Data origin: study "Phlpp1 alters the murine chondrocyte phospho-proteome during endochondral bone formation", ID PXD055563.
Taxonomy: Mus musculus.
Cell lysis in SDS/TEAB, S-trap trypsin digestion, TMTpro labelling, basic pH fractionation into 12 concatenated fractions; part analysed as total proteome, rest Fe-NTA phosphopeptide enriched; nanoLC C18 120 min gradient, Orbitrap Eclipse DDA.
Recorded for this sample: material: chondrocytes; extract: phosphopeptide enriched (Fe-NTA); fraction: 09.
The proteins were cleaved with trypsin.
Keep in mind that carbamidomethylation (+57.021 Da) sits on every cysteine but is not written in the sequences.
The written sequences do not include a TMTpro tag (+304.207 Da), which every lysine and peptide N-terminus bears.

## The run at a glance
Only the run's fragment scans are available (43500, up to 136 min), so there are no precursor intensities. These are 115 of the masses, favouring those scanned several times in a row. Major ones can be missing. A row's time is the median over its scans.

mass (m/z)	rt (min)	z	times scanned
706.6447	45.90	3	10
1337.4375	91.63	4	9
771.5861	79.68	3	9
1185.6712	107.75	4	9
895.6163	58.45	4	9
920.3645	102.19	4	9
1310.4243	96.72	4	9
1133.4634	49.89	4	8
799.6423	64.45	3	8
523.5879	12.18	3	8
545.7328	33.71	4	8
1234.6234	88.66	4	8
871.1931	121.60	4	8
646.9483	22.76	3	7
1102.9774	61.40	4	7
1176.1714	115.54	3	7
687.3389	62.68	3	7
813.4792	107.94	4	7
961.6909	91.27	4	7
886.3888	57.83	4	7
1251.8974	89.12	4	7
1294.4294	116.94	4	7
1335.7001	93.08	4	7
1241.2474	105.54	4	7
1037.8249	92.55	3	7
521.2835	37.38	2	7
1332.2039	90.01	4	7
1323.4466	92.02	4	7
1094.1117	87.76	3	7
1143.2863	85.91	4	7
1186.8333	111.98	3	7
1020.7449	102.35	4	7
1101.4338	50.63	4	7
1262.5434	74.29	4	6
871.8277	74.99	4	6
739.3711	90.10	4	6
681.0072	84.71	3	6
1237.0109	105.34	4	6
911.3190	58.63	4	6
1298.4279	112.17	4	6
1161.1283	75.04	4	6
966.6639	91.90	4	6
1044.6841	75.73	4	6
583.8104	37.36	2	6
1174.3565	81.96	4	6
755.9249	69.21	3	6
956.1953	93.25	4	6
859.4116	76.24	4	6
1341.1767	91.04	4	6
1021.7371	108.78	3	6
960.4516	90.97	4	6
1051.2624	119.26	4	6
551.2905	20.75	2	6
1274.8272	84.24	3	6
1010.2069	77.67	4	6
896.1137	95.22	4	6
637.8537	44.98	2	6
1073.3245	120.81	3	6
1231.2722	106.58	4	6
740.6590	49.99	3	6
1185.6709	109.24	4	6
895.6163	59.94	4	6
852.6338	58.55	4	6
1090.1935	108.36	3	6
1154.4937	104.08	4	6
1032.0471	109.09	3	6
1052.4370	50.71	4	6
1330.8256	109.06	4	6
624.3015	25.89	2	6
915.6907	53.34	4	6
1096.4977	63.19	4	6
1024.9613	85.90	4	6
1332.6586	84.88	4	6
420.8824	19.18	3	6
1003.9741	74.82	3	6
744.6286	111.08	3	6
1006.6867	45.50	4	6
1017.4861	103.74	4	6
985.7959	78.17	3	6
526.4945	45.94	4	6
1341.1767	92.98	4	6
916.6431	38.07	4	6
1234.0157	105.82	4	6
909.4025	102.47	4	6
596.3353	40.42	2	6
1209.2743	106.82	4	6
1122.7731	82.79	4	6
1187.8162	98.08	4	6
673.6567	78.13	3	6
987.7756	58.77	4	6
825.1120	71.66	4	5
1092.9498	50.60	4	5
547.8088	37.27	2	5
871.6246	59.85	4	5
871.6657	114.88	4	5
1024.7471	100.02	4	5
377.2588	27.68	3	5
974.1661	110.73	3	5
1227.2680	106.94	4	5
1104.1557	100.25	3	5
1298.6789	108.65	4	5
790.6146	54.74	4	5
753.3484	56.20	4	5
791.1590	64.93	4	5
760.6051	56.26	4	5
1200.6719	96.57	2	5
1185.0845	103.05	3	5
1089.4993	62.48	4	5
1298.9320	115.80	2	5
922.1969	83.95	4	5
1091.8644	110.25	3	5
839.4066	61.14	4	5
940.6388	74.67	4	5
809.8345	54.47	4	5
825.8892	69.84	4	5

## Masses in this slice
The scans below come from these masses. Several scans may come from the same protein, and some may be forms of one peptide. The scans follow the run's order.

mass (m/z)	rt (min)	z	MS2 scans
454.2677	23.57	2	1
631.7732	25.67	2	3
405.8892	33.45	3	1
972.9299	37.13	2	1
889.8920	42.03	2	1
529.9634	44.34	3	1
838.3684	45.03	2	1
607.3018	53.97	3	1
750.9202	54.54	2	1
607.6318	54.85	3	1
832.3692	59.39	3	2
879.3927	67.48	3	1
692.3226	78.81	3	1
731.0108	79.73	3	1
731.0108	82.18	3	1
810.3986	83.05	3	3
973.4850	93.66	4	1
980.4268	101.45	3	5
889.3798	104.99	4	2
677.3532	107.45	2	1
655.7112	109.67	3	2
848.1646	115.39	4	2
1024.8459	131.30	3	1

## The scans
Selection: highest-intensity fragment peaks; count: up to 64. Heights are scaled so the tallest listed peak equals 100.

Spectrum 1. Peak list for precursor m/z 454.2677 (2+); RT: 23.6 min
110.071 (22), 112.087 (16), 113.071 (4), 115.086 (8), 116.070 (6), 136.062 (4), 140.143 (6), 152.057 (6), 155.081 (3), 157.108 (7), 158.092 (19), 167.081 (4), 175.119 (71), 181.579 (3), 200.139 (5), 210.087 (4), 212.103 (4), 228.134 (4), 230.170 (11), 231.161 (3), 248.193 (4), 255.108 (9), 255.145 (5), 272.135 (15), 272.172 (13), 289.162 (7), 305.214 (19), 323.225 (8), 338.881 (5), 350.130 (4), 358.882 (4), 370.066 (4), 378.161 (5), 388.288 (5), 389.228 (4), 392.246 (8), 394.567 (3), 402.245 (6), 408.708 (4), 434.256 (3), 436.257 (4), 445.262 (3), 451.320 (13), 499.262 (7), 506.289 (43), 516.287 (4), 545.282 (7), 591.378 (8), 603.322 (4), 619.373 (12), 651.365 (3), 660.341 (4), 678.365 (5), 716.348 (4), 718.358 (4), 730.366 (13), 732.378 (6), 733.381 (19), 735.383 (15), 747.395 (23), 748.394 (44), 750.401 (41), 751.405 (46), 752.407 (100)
Annotated peaks: y1 = 175.119 | b3 = 506.289 | cleaved tag = 305.214 | y1-NH3 = 158.092 | imm. R-NH3 = 112.087 | y3-NH3 = 272.135 | b4 = 619.373 | a4 = 591.378 | y3 = 289.162 | y1-H2O = 157.108 | y4 = 402.245 | internal GLG = 228.134 | p-H2O²⁺ = 445.262
Suggested sequence: GSGLGGR, 25%; else GSGIGGR, 25%; else SGGLGGR, 15%

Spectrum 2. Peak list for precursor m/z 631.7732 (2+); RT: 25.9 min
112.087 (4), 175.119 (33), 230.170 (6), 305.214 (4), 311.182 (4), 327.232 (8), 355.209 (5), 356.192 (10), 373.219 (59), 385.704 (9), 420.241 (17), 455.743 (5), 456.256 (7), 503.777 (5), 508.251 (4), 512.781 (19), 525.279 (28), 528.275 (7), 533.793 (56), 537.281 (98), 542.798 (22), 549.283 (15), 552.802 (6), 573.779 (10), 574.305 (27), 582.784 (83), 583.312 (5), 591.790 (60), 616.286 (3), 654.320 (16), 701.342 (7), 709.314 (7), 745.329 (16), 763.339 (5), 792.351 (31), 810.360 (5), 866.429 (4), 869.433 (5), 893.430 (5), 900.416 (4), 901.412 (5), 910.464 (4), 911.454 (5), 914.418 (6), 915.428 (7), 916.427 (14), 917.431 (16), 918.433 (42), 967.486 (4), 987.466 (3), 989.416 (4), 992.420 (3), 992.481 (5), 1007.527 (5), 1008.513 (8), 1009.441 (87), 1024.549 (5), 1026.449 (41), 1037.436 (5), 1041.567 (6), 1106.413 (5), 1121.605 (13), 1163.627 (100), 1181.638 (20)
Annotated peaks: p-H3PO4²⁺ = 582.784 | y3 = 373.219 | y1 = 175.119 | b4-H3PO4 = 792.351 | b1 = 420.241 | y6-H3PO4 = 745.329 | b2 = 549.283 | y3-NH3 = 356.192 | b3 = 709.314 | y4-H3PO4 = 456.256 | y3-H2O = 355.209 | imm. R-NH3 = 112.087 | cleaved tag = 305.214 | y5-H3PO4 = 616.286
Suggested sequence: DECT[+79.9663]PTR, 98%

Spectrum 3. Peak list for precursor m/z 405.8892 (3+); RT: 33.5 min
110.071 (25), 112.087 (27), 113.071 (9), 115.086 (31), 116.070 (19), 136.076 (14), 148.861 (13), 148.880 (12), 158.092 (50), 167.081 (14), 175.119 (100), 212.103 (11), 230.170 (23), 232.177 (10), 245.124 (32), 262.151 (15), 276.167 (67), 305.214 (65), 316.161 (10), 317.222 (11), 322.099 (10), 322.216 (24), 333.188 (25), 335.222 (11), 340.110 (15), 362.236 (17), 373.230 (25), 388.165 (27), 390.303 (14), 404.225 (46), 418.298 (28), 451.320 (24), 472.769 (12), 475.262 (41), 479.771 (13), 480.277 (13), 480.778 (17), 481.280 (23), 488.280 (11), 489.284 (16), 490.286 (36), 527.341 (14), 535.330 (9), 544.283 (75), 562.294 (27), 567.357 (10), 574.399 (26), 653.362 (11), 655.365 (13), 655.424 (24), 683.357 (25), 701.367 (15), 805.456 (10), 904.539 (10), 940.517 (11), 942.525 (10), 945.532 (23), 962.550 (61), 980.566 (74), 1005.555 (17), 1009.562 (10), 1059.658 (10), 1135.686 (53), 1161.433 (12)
Annotated peaks: y1 = 175.119 | y6-H3PO4 = 544.283 | cleaved tag = 305.214 | y1-NH3 = 158.092 | y4 = 404.225 | y5 = 475.262 | y2-NH3 = 245.124 | b1 = 418.298 | imm. R-NH3 = 112.087 | b2 = 574.399 | y3 = 333.188 | p-H3PO4³⁺ = 373.230 | b3-H3PO4²⁺ = 322.216 | y2 = 262.151 | a1 = 390.303 | y3-NH3 = 316.161
Suggested sequence: LRS[+79.9663]AAASR, 99%

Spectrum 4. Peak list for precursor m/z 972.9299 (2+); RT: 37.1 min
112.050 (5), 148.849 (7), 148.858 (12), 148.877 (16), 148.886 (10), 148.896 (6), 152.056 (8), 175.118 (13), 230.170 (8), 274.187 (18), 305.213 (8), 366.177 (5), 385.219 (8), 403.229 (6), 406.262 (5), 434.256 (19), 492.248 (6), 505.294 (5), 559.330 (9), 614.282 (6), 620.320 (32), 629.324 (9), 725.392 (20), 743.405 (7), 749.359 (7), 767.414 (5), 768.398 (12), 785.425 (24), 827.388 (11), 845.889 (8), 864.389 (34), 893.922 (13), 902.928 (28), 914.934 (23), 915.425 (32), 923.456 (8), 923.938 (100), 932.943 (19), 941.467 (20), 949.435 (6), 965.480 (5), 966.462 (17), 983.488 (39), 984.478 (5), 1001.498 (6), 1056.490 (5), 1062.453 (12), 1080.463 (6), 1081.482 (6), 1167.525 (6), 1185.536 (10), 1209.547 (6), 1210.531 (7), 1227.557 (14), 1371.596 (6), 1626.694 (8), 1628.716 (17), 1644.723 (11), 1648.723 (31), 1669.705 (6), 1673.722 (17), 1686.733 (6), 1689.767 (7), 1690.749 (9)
Annotated peaks: p-H3PO4²⁺ = 923.938 | y8-H3PO4 = 983.488 | b5 = 864.389 | b3 = 620.320 | y6 = 785.425 | b1 = 434.256 | y2 = 274.187 | y10-H3PO4 = 1227.557 | y1 = 175.118 | b7-H3PO4 = 1062.453 | y6-NH3 = 768.398 | y4 = 559.330 | cleaved tag = 305.213 | y3-H2O = 385.219 | b4 = 749.359 | y3 = 403.229 | y10-H3PO4²⁺ = 614.282 | y8-H3PO4²⁺ = 492.248 | b2 = 505.294 | y6-H2O = 767.414 | a1 = 406.262
Suggested sequence: EADEDS[+79.9663]EPEREVR, 99%

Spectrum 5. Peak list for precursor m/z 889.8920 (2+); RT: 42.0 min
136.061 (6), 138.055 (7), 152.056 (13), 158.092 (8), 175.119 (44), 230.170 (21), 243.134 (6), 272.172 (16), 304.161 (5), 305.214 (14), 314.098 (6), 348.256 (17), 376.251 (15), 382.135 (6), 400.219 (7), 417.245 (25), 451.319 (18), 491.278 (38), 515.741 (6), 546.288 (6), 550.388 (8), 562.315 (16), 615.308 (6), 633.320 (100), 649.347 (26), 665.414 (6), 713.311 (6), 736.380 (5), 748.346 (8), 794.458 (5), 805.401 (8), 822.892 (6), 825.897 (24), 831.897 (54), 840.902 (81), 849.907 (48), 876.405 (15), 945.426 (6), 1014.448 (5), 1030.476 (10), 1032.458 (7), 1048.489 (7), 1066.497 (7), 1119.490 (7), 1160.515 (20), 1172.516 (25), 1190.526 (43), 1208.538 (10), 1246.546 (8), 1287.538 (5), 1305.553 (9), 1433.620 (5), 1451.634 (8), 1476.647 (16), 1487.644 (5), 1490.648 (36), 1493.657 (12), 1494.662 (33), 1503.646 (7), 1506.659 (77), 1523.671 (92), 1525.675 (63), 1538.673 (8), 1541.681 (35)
Annotated peaks: y5 = 633.320 | p-H3PO4²⁺ = 840.902 | y1 = 175.119 | y11-H3PO4 = 1190.526 | b2 = 491.278 | b4 = 649.347 | y3 = 417.245 | a1 = 348.256 | b3 = 562.315 | b1 = 376.251 | y7 = 876.405 | cleaved tag = 305.214 | y12-H3PO4 = 1305.553 | b6-H3PO4 = 805.401 | y6 = 748.346 | y1-NH3 = 158.092 | y10-H3PO4 = 1119.490 | y9-H3PO4 = 1032.458 | y3-NH3 = 400.219 | b8-H3PO4 = 1048.489 | y4 = 546.288 | y8-H3PO4 = 945.426 | y5-H2O = 615.308 | internal EL = 243.134 | b5 = 736.380 | y2 = 304.161
Suggested sequence: ADASSS[+79.9663]QDSELER, 98%

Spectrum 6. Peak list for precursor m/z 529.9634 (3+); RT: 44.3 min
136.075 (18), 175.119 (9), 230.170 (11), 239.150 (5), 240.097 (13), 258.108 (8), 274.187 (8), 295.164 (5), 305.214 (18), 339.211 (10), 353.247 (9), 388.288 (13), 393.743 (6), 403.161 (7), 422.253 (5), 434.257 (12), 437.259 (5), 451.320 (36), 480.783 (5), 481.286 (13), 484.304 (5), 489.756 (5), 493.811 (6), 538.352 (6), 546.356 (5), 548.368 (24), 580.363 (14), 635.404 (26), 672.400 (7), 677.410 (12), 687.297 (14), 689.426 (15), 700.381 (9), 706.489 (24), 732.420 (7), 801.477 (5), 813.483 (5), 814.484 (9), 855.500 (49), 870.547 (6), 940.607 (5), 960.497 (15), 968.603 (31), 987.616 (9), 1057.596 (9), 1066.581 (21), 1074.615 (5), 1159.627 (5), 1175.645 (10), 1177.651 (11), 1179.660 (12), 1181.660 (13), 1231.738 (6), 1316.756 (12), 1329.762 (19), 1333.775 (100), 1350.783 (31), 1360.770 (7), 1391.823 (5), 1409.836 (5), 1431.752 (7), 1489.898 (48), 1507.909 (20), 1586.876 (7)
Annotated peaks: b5-H3PO4 = 855.500 | y1 = 451.320 | y3 = 635.404 | cleaved tag = 305.214 | b3 = 689.426 | b1 = 434.257 | b3-NH3 = 672.400 | b4²⁺ = 393.743 | y2 = 538.352 | y5-H3PO4 = 801.477
Suggested sequence: EVRPS[+79.9663]PSK, 99%

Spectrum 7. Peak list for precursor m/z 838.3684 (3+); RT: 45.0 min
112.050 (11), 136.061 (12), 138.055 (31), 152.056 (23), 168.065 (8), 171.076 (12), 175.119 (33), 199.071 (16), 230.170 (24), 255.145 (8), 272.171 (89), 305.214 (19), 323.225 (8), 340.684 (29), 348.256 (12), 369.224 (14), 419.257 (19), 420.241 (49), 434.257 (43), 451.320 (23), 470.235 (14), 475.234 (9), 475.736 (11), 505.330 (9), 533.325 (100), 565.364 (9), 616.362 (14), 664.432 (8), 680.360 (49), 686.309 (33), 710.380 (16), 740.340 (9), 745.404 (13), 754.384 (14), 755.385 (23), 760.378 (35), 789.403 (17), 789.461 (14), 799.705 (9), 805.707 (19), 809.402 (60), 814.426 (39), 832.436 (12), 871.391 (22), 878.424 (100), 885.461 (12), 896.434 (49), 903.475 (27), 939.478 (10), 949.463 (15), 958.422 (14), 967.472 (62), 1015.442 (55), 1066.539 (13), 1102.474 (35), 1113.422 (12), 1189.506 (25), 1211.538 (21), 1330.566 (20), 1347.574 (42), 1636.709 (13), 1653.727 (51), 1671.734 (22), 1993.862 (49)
Annotated peaks: b5-H2O = 878.424 | b2 = 533.325 | y2 = 272.171 | b6 = 967.472 | b4 = 809.402 | y10-H3PO4 = 1015.442 | b5 = 896.434 | b3 = 680.360 | b1 = 434.257 | y14-H3PO4 = 1347.574 | y11-H3PO4 = 1102.474 | y1 = 175.119 | y6-H3PO4 = 686.309 | b6-CH4SO = 903.475 | y12-H3PO4 = 1189.506 | y8-H3PO4 = 871.391 | cleaved tag = 305.214 | b6-H2O = 949.463 | y4-H3PO4 = 470.235 | b3-CH4SO = 616.362 | y9-H3PO4 = 958.422 | b4-CH4SO = 745.404 | b7 = 1066.539 | b5-CH4SO = 832.436 | y10 = 1113.422 | a6 = 939.478 | a2 = 505.330 | y2-NH3 = 255.145
Suggested sequence: EVM[+15.9949]ESAVGTSSGSGQSEES[+79.9663]PR selected as M+2, 98%

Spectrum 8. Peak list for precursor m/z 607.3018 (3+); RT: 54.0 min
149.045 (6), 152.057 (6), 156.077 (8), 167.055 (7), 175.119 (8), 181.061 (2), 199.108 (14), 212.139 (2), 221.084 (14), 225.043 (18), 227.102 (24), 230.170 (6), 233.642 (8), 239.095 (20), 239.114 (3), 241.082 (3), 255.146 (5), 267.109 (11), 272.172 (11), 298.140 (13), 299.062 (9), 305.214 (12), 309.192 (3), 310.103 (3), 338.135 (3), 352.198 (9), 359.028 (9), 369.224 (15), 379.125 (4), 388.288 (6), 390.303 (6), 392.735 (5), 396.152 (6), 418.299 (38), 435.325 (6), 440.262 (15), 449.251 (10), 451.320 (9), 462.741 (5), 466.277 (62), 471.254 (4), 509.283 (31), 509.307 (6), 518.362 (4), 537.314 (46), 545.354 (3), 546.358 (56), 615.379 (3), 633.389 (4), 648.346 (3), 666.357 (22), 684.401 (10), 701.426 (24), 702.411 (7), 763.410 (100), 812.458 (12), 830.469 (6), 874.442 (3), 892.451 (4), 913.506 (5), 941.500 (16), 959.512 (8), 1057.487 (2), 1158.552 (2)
Annotated peaks: y7 = 763.410 | y4 = 466.277 | b2 = 546.358 | y5 = 537.314 | b1 = 418.299 | internal EP = 227.102 | y6 = 666.357 | y3 = 369.224 | internal EP-CO = 199.108 | internal PEA = 298.140 | cleaved tag = 305.214 | y2 = 272.172 | y4-NH3 = 449.251 | y3-NH3 = 352.198 | y1 = 175.119 | b6-H3PO4 = 959.512 | y4²⁺ = 233.642 | b4-H3PO4 = 702.411 | b5-H3PO4 = 830.469 | a1 = 390.303 | y2-NH3 = 255.146 | a2 = 518.362 | b3 = 633.389 | y8 = 892.451 | y8-H2O = 874.442 | y6-H2O = 648.346 | b3-H2O = 615.379 | b6 = 1057.487
Suggested sequence: LQSS[+79.9663]QEPEAPPPR, 95%

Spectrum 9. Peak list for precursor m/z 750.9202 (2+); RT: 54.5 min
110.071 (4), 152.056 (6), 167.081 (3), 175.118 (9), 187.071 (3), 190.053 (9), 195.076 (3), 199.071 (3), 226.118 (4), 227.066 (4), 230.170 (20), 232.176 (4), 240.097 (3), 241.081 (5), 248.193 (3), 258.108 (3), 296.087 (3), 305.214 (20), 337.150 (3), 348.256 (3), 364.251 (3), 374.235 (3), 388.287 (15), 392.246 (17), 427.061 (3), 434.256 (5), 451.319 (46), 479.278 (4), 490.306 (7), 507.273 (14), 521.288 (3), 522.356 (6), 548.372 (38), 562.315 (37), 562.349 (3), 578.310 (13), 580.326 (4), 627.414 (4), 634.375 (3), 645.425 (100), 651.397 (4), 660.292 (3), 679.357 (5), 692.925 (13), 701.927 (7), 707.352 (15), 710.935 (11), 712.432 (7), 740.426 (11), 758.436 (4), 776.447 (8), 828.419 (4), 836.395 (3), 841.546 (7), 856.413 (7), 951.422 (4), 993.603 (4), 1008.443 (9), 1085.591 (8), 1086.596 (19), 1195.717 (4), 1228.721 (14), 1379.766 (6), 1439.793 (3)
Annotated peaks: y3 = 645.425 | y1 = 451.319 | y2 = 548.372 | b3-H3PO4 = 562.315 | cleaved tag = 305.214 | b1 = 392.246 | b5 = 856.413 | p-H3PO4²⁺ = 701.927 | y5 = 841.546 | b5-H3PO4 = 758.436 | a5 = 828.419 | y3-H2O = 627.414 | b2 = 479.278 | b3 = 660.292 | a1 = 364.251
Suggested sequence: SST[+79.9663]PVPPK, 98%

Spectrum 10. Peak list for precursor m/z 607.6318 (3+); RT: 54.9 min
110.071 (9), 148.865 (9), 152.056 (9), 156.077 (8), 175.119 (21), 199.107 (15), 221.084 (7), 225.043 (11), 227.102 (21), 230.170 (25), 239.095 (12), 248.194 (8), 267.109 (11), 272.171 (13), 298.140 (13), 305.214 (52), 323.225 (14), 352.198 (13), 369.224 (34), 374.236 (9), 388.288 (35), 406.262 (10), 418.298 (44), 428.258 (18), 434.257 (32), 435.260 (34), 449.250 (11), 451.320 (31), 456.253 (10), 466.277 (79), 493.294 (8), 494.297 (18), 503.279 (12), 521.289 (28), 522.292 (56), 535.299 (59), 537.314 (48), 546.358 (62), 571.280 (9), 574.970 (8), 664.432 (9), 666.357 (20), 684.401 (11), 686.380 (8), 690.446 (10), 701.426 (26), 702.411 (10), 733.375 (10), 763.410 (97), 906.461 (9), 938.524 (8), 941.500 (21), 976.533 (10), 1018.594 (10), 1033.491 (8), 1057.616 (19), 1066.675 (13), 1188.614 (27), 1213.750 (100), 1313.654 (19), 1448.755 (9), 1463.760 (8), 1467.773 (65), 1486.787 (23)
Annotated peaks: y7 = 763.410 | y4 = 466.277 | b2 = 546.358 | cleaved tag = 305.214 | y5 = 537.314 | b1 = 418.298 | y3 = 369.224 | y1 = 175.119 | y6 = 666.357 | y2 = 272.171 | internal PEA = 298.140 | y3-NH3 = 352.198 | y4-NH3 = 449.250 | b4-H3PO4 = 702.411 | p-H3PO4³⁺ = 574.970
Suggested sequence: LQSS[+79.9663]Q[+0.9840]EPEAPPPR, 35%; else LQS[+79.9663]SQEPEAPPPR selected as M+1, 35%; else LQSS[+79.9663]QEPEAPPPR selected as M+1, 20%

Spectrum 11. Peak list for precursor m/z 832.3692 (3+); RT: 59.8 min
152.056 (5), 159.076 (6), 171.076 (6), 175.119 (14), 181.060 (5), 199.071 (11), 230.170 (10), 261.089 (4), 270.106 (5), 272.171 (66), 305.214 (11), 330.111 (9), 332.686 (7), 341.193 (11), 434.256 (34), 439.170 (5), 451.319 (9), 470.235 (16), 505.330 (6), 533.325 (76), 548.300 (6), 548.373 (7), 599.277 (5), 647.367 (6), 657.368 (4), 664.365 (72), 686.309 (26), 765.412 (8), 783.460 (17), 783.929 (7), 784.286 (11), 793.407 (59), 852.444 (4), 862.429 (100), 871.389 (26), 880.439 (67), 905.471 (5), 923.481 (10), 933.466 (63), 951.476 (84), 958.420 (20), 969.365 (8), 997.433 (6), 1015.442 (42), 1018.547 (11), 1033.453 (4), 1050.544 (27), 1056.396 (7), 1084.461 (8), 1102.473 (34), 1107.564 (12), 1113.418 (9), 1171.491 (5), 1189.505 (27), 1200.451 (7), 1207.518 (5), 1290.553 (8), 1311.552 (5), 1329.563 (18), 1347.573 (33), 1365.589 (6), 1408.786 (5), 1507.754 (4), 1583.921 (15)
Annotated peaks: b5-H2O = 862.429 | b6 = 951.476 | b2 = 533.325 | b3 = 664.365 | b5 = 880.439 | y2 = 272.171 | b6-H2O = 933.466 | b4 = 793.407 | y10-H3PO4 = 1015.442 | y11-H3PO4 = 1102.473 | b1 = 434.256 | y14-H3PO4 = 1347.573 | y12-H3PO4 = 1189.505 | b7 = 1050.544 | y6-H3PO4 = 686.309 | y8-H3PO4 = 871.389 | y9-H3PO4 = 958.420 | y4-H3PO4 = 470.235 | y1 = 175.119 | b8 = 1107.564 | cleaved tag = 305.214 | y6 = 784.286 | y3-H3PO4 = 341.193 | a6 = 923.481 | y10 = 1113.418 | y8 = 969.365 | y13-H3PO4 = 1290.553 | a4 = 765.412 | y11 = 1200.451 | y9 = 1056.396 | a2 = 505.330 | internal SA = 159.076 | y3 = 439.170 | y5-H3PO4 = 599.277 | internal ME = 261.089 | a5 = 852.444
Suggested sequence: EVMESAVGTSSGSGQSEES[+79.9663]PR, 99%

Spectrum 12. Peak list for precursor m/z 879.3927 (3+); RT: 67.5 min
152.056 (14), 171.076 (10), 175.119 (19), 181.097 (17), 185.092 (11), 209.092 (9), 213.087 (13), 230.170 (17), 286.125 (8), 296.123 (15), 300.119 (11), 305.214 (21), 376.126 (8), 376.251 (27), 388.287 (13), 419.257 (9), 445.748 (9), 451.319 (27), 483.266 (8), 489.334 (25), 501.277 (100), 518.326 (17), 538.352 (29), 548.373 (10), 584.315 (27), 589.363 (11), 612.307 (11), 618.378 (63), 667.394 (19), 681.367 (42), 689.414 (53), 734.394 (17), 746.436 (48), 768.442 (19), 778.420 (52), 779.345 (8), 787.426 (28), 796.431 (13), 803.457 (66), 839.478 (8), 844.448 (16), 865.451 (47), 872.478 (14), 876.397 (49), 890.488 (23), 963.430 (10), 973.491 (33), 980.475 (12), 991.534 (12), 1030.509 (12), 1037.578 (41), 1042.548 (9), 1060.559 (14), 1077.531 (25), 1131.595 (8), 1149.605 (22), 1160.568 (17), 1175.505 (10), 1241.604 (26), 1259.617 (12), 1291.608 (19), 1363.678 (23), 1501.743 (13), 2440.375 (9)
Annotated peaks: y4 = 501.277 | b6 = 803.457 | b3 = 618.378 | b4 = 689.414 | y7-H3PO4 = 778.420 | y7 = 876.397 | b5 = 746.436 | y8-H3PO4 = 865.451 | y6-H3PO4 = 681.367 | b1 = 376.251 | y5-H3PO4 = 584.315 | b2 = 489.334 | y10-H3PO4 = 1077.531 | b7 = 890.488 | b12-H3PO4 = 1363.678 | b10 = 1149.605 | cleaved tag = 305.214 | y1 = 175.119 | b9-H2O = 1060.559 | b7-H2O = 872.478 | internal PD = 213.087 | y9-H3PO4 = 980.475 | b8 = 991.534 | internal SP = 185.092 | internal PDS = 300.119 | y8 = 963.430 | y10 = 1175.505 | b10-H2O = 1131.595 | y6 = 779.345 | internal PPT[+79.9663] = 376.126 | y4-H2O = 483.266
Suggested sequence: ALEAGGSTSAMT[+79.9663]PDSPPT[+79.9663]PTQR, 95%

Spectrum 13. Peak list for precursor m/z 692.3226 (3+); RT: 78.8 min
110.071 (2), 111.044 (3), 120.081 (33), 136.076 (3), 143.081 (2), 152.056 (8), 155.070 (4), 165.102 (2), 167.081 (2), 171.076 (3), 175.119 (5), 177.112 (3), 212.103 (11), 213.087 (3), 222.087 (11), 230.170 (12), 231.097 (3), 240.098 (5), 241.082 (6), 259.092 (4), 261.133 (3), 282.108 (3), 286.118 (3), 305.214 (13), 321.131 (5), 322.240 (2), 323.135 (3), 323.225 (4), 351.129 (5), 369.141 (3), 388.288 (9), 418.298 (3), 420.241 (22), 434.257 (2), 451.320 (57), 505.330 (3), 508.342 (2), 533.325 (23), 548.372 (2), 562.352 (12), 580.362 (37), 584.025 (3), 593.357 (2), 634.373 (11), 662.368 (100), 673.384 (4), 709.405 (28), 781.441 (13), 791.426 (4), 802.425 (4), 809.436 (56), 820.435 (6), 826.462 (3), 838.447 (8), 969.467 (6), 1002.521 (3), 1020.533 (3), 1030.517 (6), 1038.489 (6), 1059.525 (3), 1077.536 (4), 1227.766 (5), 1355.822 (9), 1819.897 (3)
Annotated peaks: b3 = 662.368 | y1 = 451.320 | b4 = 809.436 | y2 = 580.362 | imm. F = 120.081 | y3 = 709.405 | b2 = 533.325 | b1 = 420.241 | a4 = 781.441 | cleaved tag = 305.214 | y2-H2O = 562.352 | a3 = 634.373 | y4 = 838.447 | b6-H3PO4 = 1038.489 | internal EE-H2O = 241.082 | b5 = 969.467 | y4-H2O = 820.435 | internal EE = 259.092 | b4-H2O = 791.426 | internal TE-H2O = 213.087 | a2 = 505.330 | internal TE = 231.097
Suggested sequence: DLEFCS[+79.9663]TEEEK, 80%; else DLEFCST[+79.9663]EEEK, 15%
The peaks do not settle the modification site.

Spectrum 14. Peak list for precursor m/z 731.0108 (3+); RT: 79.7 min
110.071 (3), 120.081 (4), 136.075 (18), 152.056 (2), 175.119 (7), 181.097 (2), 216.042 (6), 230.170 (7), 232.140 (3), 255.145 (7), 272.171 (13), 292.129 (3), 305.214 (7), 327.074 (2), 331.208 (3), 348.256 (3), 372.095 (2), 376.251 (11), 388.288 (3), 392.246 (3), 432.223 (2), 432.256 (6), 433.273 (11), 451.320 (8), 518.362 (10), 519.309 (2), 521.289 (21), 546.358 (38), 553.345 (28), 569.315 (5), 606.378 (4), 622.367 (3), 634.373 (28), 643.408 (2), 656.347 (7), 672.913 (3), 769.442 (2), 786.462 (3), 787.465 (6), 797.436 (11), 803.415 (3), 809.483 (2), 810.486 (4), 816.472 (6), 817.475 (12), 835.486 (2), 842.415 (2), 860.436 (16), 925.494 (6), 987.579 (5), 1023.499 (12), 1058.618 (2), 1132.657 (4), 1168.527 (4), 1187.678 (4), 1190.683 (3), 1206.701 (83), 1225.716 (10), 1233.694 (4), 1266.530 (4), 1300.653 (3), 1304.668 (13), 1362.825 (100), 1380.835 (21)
Annotated peaks: b3 = 634.373 | b2 = 521.289 | imm. Y = 136.075 | y8 = 860.436 | y9 = 1023.499 | b4 = 797.436 | y1 = 175.119 | y6 = 656.347 | cleaved tag = 305.214 | imm. Y(ph) = 216.042 | b5 = 925.494 | y4 = 432.256 | y5 = 569.315 | y10 = 1266.530 | a3 = 606.378 | b6 = 1168.527 | imm. F = 120.081 | y7 = 803.415 | internal GFS = 292.129 | imm. H = 110.071 | y2 = 232.140 | y3 = 331.208 | b1 = 392.246 | a4 = 769.442
Suggested sequence: SEIYQY[+79.9663]YGFSHTVGR, 99%

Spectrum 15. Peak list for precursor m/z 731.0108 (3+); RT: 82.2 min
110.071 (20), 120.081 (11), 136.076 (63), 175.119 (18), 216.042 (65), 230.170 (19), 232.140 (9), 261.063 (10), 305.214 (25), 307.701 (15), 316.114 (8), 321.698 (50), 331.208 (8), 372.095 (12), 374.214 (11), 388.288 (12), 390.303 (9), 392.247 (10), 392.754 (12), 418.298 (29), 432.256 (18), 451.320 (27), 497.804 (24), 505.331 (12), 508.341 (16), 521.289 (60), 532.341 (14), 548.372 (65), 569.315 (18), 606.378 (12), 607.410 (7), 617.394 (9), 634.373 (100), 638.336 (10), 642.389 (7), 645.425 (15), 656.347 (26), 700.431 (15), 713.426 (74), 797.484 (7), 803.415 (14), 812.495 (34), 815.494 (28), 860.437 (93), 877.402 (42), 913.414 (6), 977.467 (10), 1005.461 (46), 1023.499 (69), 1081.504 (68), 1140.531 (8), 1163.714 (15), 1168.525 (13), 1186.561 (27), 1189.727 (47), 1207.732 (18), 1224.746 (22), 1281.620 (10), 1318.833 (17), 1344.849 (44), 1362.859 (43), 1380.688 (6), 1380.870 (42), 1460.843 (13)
Same precursor as scan 14, but 2 min later. A modification may sit on another residue here, which would move the fragments between the two sites. Recurring here: scan 14's y2, y3, y4, y5, y6, y7, y8 and y9.
Annotated peaks: b3 = 634.373 | y8 = 860.437 | y9 = 1023.499 | imm. Y(ph) = 216.042 | imm. Y = 136.076 | b2 = 521.289 | b5 = 1005.461 | b4 = 877.402 | y10 = 1186.561 | y6 = 656.347 | cleaved tag = 305.214 | imm. H = 110.071 | y1 = 175.119 | y4 = 432.256 | y5 = 569.315 | y7 = 803.415 | b6 = 1168.525 | a3 = 606.378 | internal Y[+79.9663]Q = 372.095 | imm. F = 120.081 | y6-H2O = 638.336 | a5 = 977.467 | b1 = 392.247 | y2 = 232.140 | a6 = 1140.531 | y3 = 331.208
Suggested sequence: SEIY[+79.9663]QYYGFSHTVGR, 99%

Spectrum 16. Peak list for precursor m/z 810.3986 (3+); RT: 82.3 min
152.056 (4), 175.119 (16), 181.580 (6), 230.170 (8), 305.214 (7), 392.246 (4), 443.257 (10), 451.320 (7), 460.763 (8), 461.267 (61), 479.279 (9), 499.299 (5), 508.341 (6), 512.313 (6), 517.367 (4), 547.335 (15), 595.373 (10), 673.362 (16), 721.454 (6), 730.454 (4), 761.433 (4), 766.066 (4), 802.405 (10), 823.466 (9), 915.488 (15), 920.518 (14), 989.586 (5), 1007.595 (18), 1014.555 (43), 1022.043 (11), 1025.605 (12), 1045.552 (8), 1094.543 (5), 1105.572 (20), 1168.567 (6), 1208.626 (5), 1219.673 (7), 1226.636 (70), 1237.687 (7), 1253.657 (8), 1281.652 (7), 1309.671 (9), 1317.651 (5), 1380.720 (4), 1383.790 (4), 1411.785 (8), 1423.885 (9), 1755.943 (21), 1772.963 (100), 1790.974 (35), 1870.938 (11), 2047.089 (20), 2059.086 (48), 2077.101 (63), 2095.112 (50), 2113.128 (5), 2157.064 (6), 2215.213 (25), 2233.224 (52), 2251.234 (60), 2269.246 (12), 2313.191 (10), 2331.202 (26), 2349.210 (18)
Annotated peaks: y17-H3PO4 = 1772.963 | y12 = 1226.636 | b2-H3PO4 = 461.267 | y10 = 1014.555 | b7-H3PO4 = 1105.572 | y7 = 673.362 | y1 = 175.119 | y9 = 915.488 | y17 = 1870.938 | y8 = 802.405 | y13-H3PO4 = 1309.671 | cleaved tag = 305.214 | b9-H3PO4 = 1317.651 | y12-H2O = 1208.626 | y5 = 499.299 | b1 = 392.246
Suggested sequence: SS[+79.9663]PPLRT[+79.9663]PDVLESSGPAVR, 95%

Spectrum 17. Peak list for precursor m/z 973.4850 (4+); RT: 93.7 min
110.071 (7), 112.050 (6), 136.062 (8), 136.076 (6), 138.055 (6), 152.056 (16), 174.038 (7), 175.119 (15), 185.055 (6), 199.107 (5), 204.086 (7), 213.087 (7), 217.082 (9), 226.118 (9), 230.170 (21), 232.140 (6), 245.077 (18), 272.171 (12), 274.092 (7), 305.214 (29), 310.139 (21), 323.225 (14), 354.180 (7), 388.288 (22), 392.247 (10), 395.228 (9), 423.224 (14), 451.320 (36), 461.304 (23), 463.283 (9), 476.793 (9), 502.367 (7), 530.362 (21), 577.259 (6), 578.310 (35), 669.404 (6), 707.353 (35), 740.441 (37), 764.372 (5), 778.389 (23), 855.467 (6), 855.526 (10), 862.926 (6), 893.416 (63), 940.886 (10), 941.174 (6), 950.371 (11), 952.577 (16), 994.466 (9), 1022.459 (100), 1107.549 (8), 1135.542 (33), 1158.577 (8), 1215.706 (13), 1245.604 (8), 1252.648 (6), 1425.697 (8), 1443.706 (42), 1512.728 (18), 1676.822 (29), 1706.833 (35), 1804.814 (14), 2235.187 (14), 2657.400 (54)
Annotated peaks: b7 = 1022.459 | b6 = 893.416 | y14 = 1443.706 | y7 = 740.441 | y17-H3PO4 = 1706.833 | b3 = 578.310 | b4 = 707.353 | b8 = 1135.542 | cleaved tag = 305.214 | b5 = 778.389 | internal PPD = 310.139 | internal PK = 530.362 | internal DE = 245.077 | y15-H3PO4 = 1512.728 | internal PPDLPK = 952.577 | y1 = 175.119 | internal LPPD = 423.224 | y17 = 1804.814 | y2 = 272.171 | internal PDLPK = 855.526 | b1 = 392.247 | b2 = 463.283 | a7 = 994.466 | internal QP = 226.118 | internal SE = 217.082 | y14-H2O = 1425.697 | y11 = 1158.577 | y12 = 1245.604 | a8 = 1107.549 | internal PK-CO = 502.367 | internal PD = 213.087 | y6 = 669.404 | y8 = 855.467 | internal PT = 199.107
Suggested sequence: SADEADELPPDLPKPPS[+79.9663]PTSSSEDAGLVQPR, 98%

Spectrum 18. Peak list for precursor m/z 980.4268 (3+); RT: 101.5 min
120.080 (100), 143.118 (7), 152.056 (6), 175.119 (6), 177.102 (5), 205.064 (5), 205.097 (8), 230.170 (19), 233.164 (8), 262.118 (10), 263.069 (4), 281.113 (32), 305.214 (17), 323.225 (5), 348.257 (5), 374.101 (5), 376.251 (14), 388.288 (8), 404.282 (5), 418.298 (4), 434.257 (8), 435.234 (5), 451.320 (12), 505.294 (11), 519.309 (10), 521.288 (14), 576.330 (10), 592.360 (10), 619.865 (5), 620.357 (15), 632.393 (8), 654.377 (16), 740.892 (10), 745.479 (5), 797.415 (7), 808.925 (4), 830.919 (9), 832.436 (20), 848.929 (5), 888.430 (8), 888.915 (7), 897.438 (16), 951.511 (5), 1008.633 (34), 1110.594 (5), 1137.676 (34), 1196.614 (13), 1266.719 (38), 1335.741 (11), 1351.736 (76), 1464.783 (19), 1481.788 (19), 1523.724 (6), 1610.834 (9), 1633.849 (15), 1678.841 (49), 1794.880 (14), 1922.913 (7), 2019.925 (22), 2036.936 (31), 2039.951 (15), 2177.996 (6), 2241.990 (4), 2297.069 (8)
Annotated peaks: imm. F = 120.080 | b6 = 1266.719 | b4 = 1008.633 | b5 = 1137.676 | y2 = 281.113 | b8-H3PO4 = 1464.783 | cleaved tag = 305.214 | b13-H3PO4 = 2039.951 | b1 = 376.251 | b2 = 505.294 | b7-H3PO4 = 1335.741 | b3 = 576.330 | internal GFG = 262.118 | b9-H3PO4²⁺ = 797.415 | a1 = 348.257
Suggested sequence: AEAKEES[+79.9663]EESDEDM[+15.9949]GFGLFD, 90%; else AEAKEESEES[+79.9663]DEDM[+15.9949]GFGLFD, 5%
The peaks do not settle the modification site.

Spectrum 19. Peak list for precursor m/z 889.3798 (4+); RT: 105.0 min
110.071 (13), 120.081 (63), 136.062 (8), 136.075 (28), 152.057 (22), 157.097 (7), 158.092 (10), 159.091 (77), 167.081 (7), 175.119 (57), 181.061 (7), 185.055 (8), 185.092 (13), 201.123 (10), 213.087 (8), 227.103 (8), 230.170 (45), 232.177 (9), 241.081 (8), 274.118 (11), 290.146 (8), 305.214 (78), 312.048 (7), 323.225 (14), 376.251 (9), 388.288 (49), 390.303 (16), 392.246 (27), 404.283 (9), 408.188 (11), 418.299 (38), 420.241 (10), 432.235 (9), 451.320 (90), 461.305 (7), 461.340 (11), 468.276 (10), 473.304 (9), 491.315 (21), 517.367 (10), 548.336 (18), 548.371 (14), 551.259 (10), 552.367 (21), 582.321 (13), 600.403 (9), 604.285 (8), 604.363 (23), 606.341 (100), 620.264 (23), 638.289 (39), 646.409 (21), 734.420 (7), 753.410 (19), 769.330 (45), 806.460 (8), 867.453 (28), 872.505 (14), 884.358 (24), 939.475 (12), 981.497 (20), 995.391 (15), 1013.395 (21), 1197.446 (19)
Annotated peaks: none
Suggested sequence: no reliable match

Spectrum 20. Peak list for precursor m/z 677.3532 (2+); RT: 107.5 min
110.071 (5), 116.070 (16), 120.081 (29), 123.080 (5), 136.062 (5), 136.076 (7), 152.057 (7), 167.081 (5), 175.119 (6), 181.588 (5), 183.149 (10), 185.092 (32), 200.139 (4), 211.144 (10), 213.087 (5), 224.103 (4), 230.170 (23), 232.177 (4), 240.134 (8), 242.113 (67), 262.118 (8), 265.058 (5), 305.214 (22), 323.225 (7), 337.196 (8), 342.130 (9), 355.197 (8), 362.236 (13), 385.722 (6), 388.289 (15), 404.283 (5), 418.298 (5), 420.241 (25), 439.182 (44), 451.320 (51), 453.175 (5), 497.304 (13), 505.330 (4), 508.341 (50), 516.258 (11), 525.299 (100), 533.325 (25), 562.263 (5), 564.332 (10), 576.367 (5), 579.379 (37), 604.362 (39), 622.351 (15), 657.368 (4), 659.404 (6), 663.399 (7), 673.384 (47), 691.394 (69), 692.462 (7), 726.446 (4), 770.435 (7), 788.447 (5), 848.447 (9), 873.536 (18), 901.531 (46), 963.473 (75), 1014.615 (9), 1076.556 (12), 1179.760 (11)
Annotated peaks: b4 = 691.394 | y3-H3PO4 = 242.113 | b4-H2O = 673.384 | b6 = 901.531 | b3 = 604.362 | y2-H3PO4 = 185.092 | b2 = 533.325 | b1 = 420.241 | cleaved tag = 305.214 | a6 = 873.536 | y1 = 116.070 | b7 = 1014.615 | y4-H3PO4 = 355.197 | a4 = 663.399 | b5-H2O = 770.435 | a3 = 576.367 | y2-H2O = 265.058 | b5 = 788.447 | y4 = 453.175 | a2 = 505.330
Suggested sequence: DLASPLLGS[+79.9663]P, 99%
Probable co-eluting peptide: GYPPEDIFNLAGK (3+, m/z 677.05): y1 = 451.320 | y2 = 508.341 | b2 = 525.299 | y3 = 579.379 | b3 = 622.351 | y4 = 692.462 | b5 = 848.447 | b6 = 963.473 | b7 = 1076.556

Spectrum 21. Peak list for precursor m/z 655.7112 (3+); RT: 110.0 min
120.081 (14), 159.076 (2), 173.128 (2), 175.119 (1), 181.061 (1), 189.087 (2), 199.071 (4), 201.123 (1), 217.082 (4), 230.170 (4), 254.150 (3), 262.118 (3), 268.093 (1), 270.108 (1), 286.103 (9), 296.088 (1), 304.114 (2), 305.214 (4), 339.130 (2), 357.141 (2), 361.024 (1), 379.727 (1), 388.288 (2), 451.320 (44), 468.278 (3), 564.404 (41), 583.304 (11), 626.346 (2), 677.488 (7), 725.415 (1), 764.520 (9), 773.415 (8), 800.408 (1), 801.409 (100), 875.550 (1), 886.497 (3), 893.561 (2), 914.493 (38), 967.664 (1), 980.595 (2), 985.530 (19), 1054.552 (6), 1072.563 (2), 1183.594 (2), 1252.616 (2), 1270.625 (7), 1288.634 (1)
Annotated peaks: b4 = 801.409 | y1 = 451.320 | y2 = 564.404 | b5 = 914.493 | b6 = 985.530 | imm. F = 120.081 | b2 = 583.304 | internal SES-H2O = 286.103 | y4 = 764.520 | a4 = 773.415 | y3 = 677.488 | b9-H2O = 1270.625 | b7-H2O = 1054.552 | internal SE-H2O = 199.071 | cleaved tag = 305.214 | internal SE = 217.082 | b1 = 468.278 | a5 = 886.497 | internal SES = 304.114 | internal AS = 159.076 | b7 = 1072.563 | y6 = 980.595 | internal SL-CO = 173.128 | b8-H2O = 1183.594 | y5 = 893.561 | internal SE-CO = 189.087 | a3 = 626.346 | internal SL = 201.123 | b9 = 1288.634 | y5-H2O = 875.550
Suggested sequence: YDAFLASESLIK, 99%

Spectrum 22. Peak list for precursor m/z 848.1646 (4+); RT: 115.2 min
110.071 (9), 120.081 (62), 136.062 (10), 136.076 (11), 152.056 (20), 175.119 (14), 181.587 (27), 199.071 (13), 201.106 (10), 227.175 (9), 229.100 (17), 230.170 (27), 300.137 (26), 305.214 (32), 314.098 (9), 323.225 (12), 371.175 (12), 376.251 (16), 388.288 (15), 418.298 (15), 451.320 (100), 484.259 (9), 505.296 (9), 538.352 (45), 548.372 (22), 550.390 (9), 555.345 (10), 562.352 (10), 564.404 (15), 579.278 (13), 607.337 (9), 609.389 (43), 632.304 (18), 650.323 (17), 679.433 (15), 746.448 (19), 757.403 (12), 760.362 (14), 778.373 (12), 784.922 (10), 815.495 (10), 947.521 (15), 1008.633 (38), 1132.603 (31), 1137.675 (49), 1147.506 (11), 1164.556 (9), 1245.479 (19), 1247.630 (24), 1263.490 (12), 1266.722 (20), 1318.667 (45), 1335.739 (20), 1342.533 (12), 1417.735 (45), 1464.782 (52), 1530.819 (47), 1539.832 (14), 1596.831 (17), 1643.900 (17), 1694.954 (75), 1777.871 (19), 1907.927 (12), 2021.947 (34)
Annotated peaks: none
Suggested sequence: no reliable match

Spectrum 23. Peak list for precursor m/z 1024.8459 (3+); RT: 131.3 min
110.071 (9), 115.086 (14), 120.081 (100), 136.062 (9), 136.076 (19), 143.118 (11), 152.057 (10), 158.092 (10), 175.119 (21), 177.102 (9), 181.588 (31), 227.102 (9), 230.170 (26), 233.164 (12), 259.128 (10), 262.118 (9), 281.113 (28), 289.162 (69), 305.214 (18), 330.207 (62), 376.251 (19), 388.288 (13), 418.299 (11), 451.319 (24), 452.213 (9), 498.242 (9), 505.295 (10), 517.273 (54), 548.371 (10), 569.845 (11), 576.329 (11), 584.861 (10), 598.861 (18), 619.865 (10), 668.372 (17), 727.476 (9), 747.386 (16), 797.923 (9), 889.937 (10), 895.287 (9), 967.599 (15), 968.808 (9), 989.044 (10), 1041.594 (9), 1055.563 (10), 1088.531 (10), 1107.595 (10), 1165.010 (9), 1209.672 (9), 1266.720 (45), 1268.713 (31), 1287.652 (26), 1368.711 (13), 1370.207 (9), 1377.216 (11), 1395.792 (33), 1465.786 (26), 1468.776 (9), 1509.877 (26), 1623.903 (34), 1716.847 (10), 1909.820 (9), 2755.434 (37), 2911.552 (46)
Annotated peaks: y3 = 289.162 | y5 = 517.273 | b13-H3PO4 = 1623.903 | b11-H3PO4 = 1395.792 | y13-CH4SO = 1287.652 | y1 = 175.119 | cleaved tag = 305.214 | b11²⁺ = 747.386 | b7-H3PO4 = 967.599 | y1-NH3 = 158.092 | y22²⁺ = 1165.010 | b4-NH3 = 727.476
Suggested sequence: GIIRPGS[+79.9663]LDAEIDSLTSM[+15.9949]LADLDGGR, 90%

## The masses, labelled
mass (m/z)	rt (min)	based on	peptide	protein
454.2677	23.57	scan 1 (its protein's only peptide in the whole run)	GSGLGGR (only a guess)	Mageb1, if the peptide is right (rests on one peptide)
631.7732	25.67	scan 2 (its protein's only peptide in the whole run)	DECT[+79.9663]PTR	U2surp (rests on one peptide)
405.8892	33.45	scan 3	LRS[+79.9663]AAASR	Rps6ka4
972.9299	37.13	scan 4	EADEDS[+79.9663]EPEREVR	Usp39
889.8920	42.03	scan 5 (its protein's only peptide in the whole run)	ADASSS[+79.9663]QDSELER	Eya3 (rests on one peptide)
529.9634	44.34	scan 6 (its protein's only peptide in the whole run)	EVRPS[+79.9663]PSK	Jarid2 (rests on one peptide)
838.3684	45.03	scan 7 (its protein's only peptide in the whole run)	EVM[+15.9949]ESAVGTSSGSGQSEES[+79.9663]PR selected as M+2	Fbxo28 (rests on one peptide)
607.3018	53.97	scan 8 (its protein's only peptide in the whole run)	LQSS[+79.9663]QEPEAPPPR	Maged2 (rests on one peptide)
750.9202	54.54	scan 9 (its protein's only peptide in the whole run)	SST[+79.9663]PVPPK	Ect2 (rests on one peptide)
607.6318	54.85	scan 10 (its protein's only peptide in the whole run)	LQSS[+79.9663]Q[+0.9840]EPEAPPPR (modification uncertain)	Maged2 (rests on one peptide)
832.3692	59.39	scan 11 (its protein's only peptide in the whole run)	EVMESAVGTSSGSGQSEES[+79.9663]PR	Fbxo28 (rests on one peptide)
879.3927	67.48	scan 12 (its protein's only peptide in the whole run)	ALEAGGSTSAMT[+79.9663]PDSPPT[+79.9663]PTQR	Ifngr1 (rests on one peptide)
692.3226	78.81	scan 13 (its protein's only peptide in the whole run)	DLEFCS[+79.9663]TEEEK (site uncertain)	Larp7 (rests on one peptide)
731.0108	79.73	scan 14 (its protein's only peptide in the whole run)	SEIYQY[+79.9663]YGFSHTVGR	Trpv4 (rests on one peptide)
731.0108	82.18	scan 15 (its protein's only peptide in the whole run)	SEIY[+79.9663]QYYGFSHTVGR	Trpv4 (rests on one peptide)
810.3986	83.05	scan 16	SS[+79.9663]PPLRT[+79.9663]PDVLESSGPAVR	Rps6ka4
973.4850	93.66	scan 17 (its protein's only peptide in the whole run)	SADEADELPPDLPKPPS[+79.9663]PTSSSEDAGLVQPR	Bahd1 (rests on one peptide)
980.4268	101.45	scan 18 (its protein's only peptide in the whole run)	AEAKEES[+79.9663]EESDEDM[+15.9949]GFGLFD (site uncertain)	Rplp0 (rests on one peptide)
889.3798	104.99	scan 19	unknown	-
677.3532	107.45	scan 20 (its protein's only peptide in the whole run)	DLASPLLGS[+79.9663]P	Ccnb2 (rests on one peptide)
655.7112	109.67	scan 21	YDAFLASESLIK	Rpl10a
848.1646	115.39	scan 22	unknown	-
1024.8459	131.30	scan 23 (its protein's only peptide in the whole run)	GIIRPGS[+79.9663]LDAEIDSLTSM[+15.9949]LADLDGGR	Trip6 (rests on one peptide)

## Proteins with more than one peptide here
- Scans 3 and 16: 2 peptides of Ribosomal protein S6 kinase alpha-4 (Rps6ka4, Q9Z2B9). These scans cover residues 681-699 and 735-742 of its 773 residues.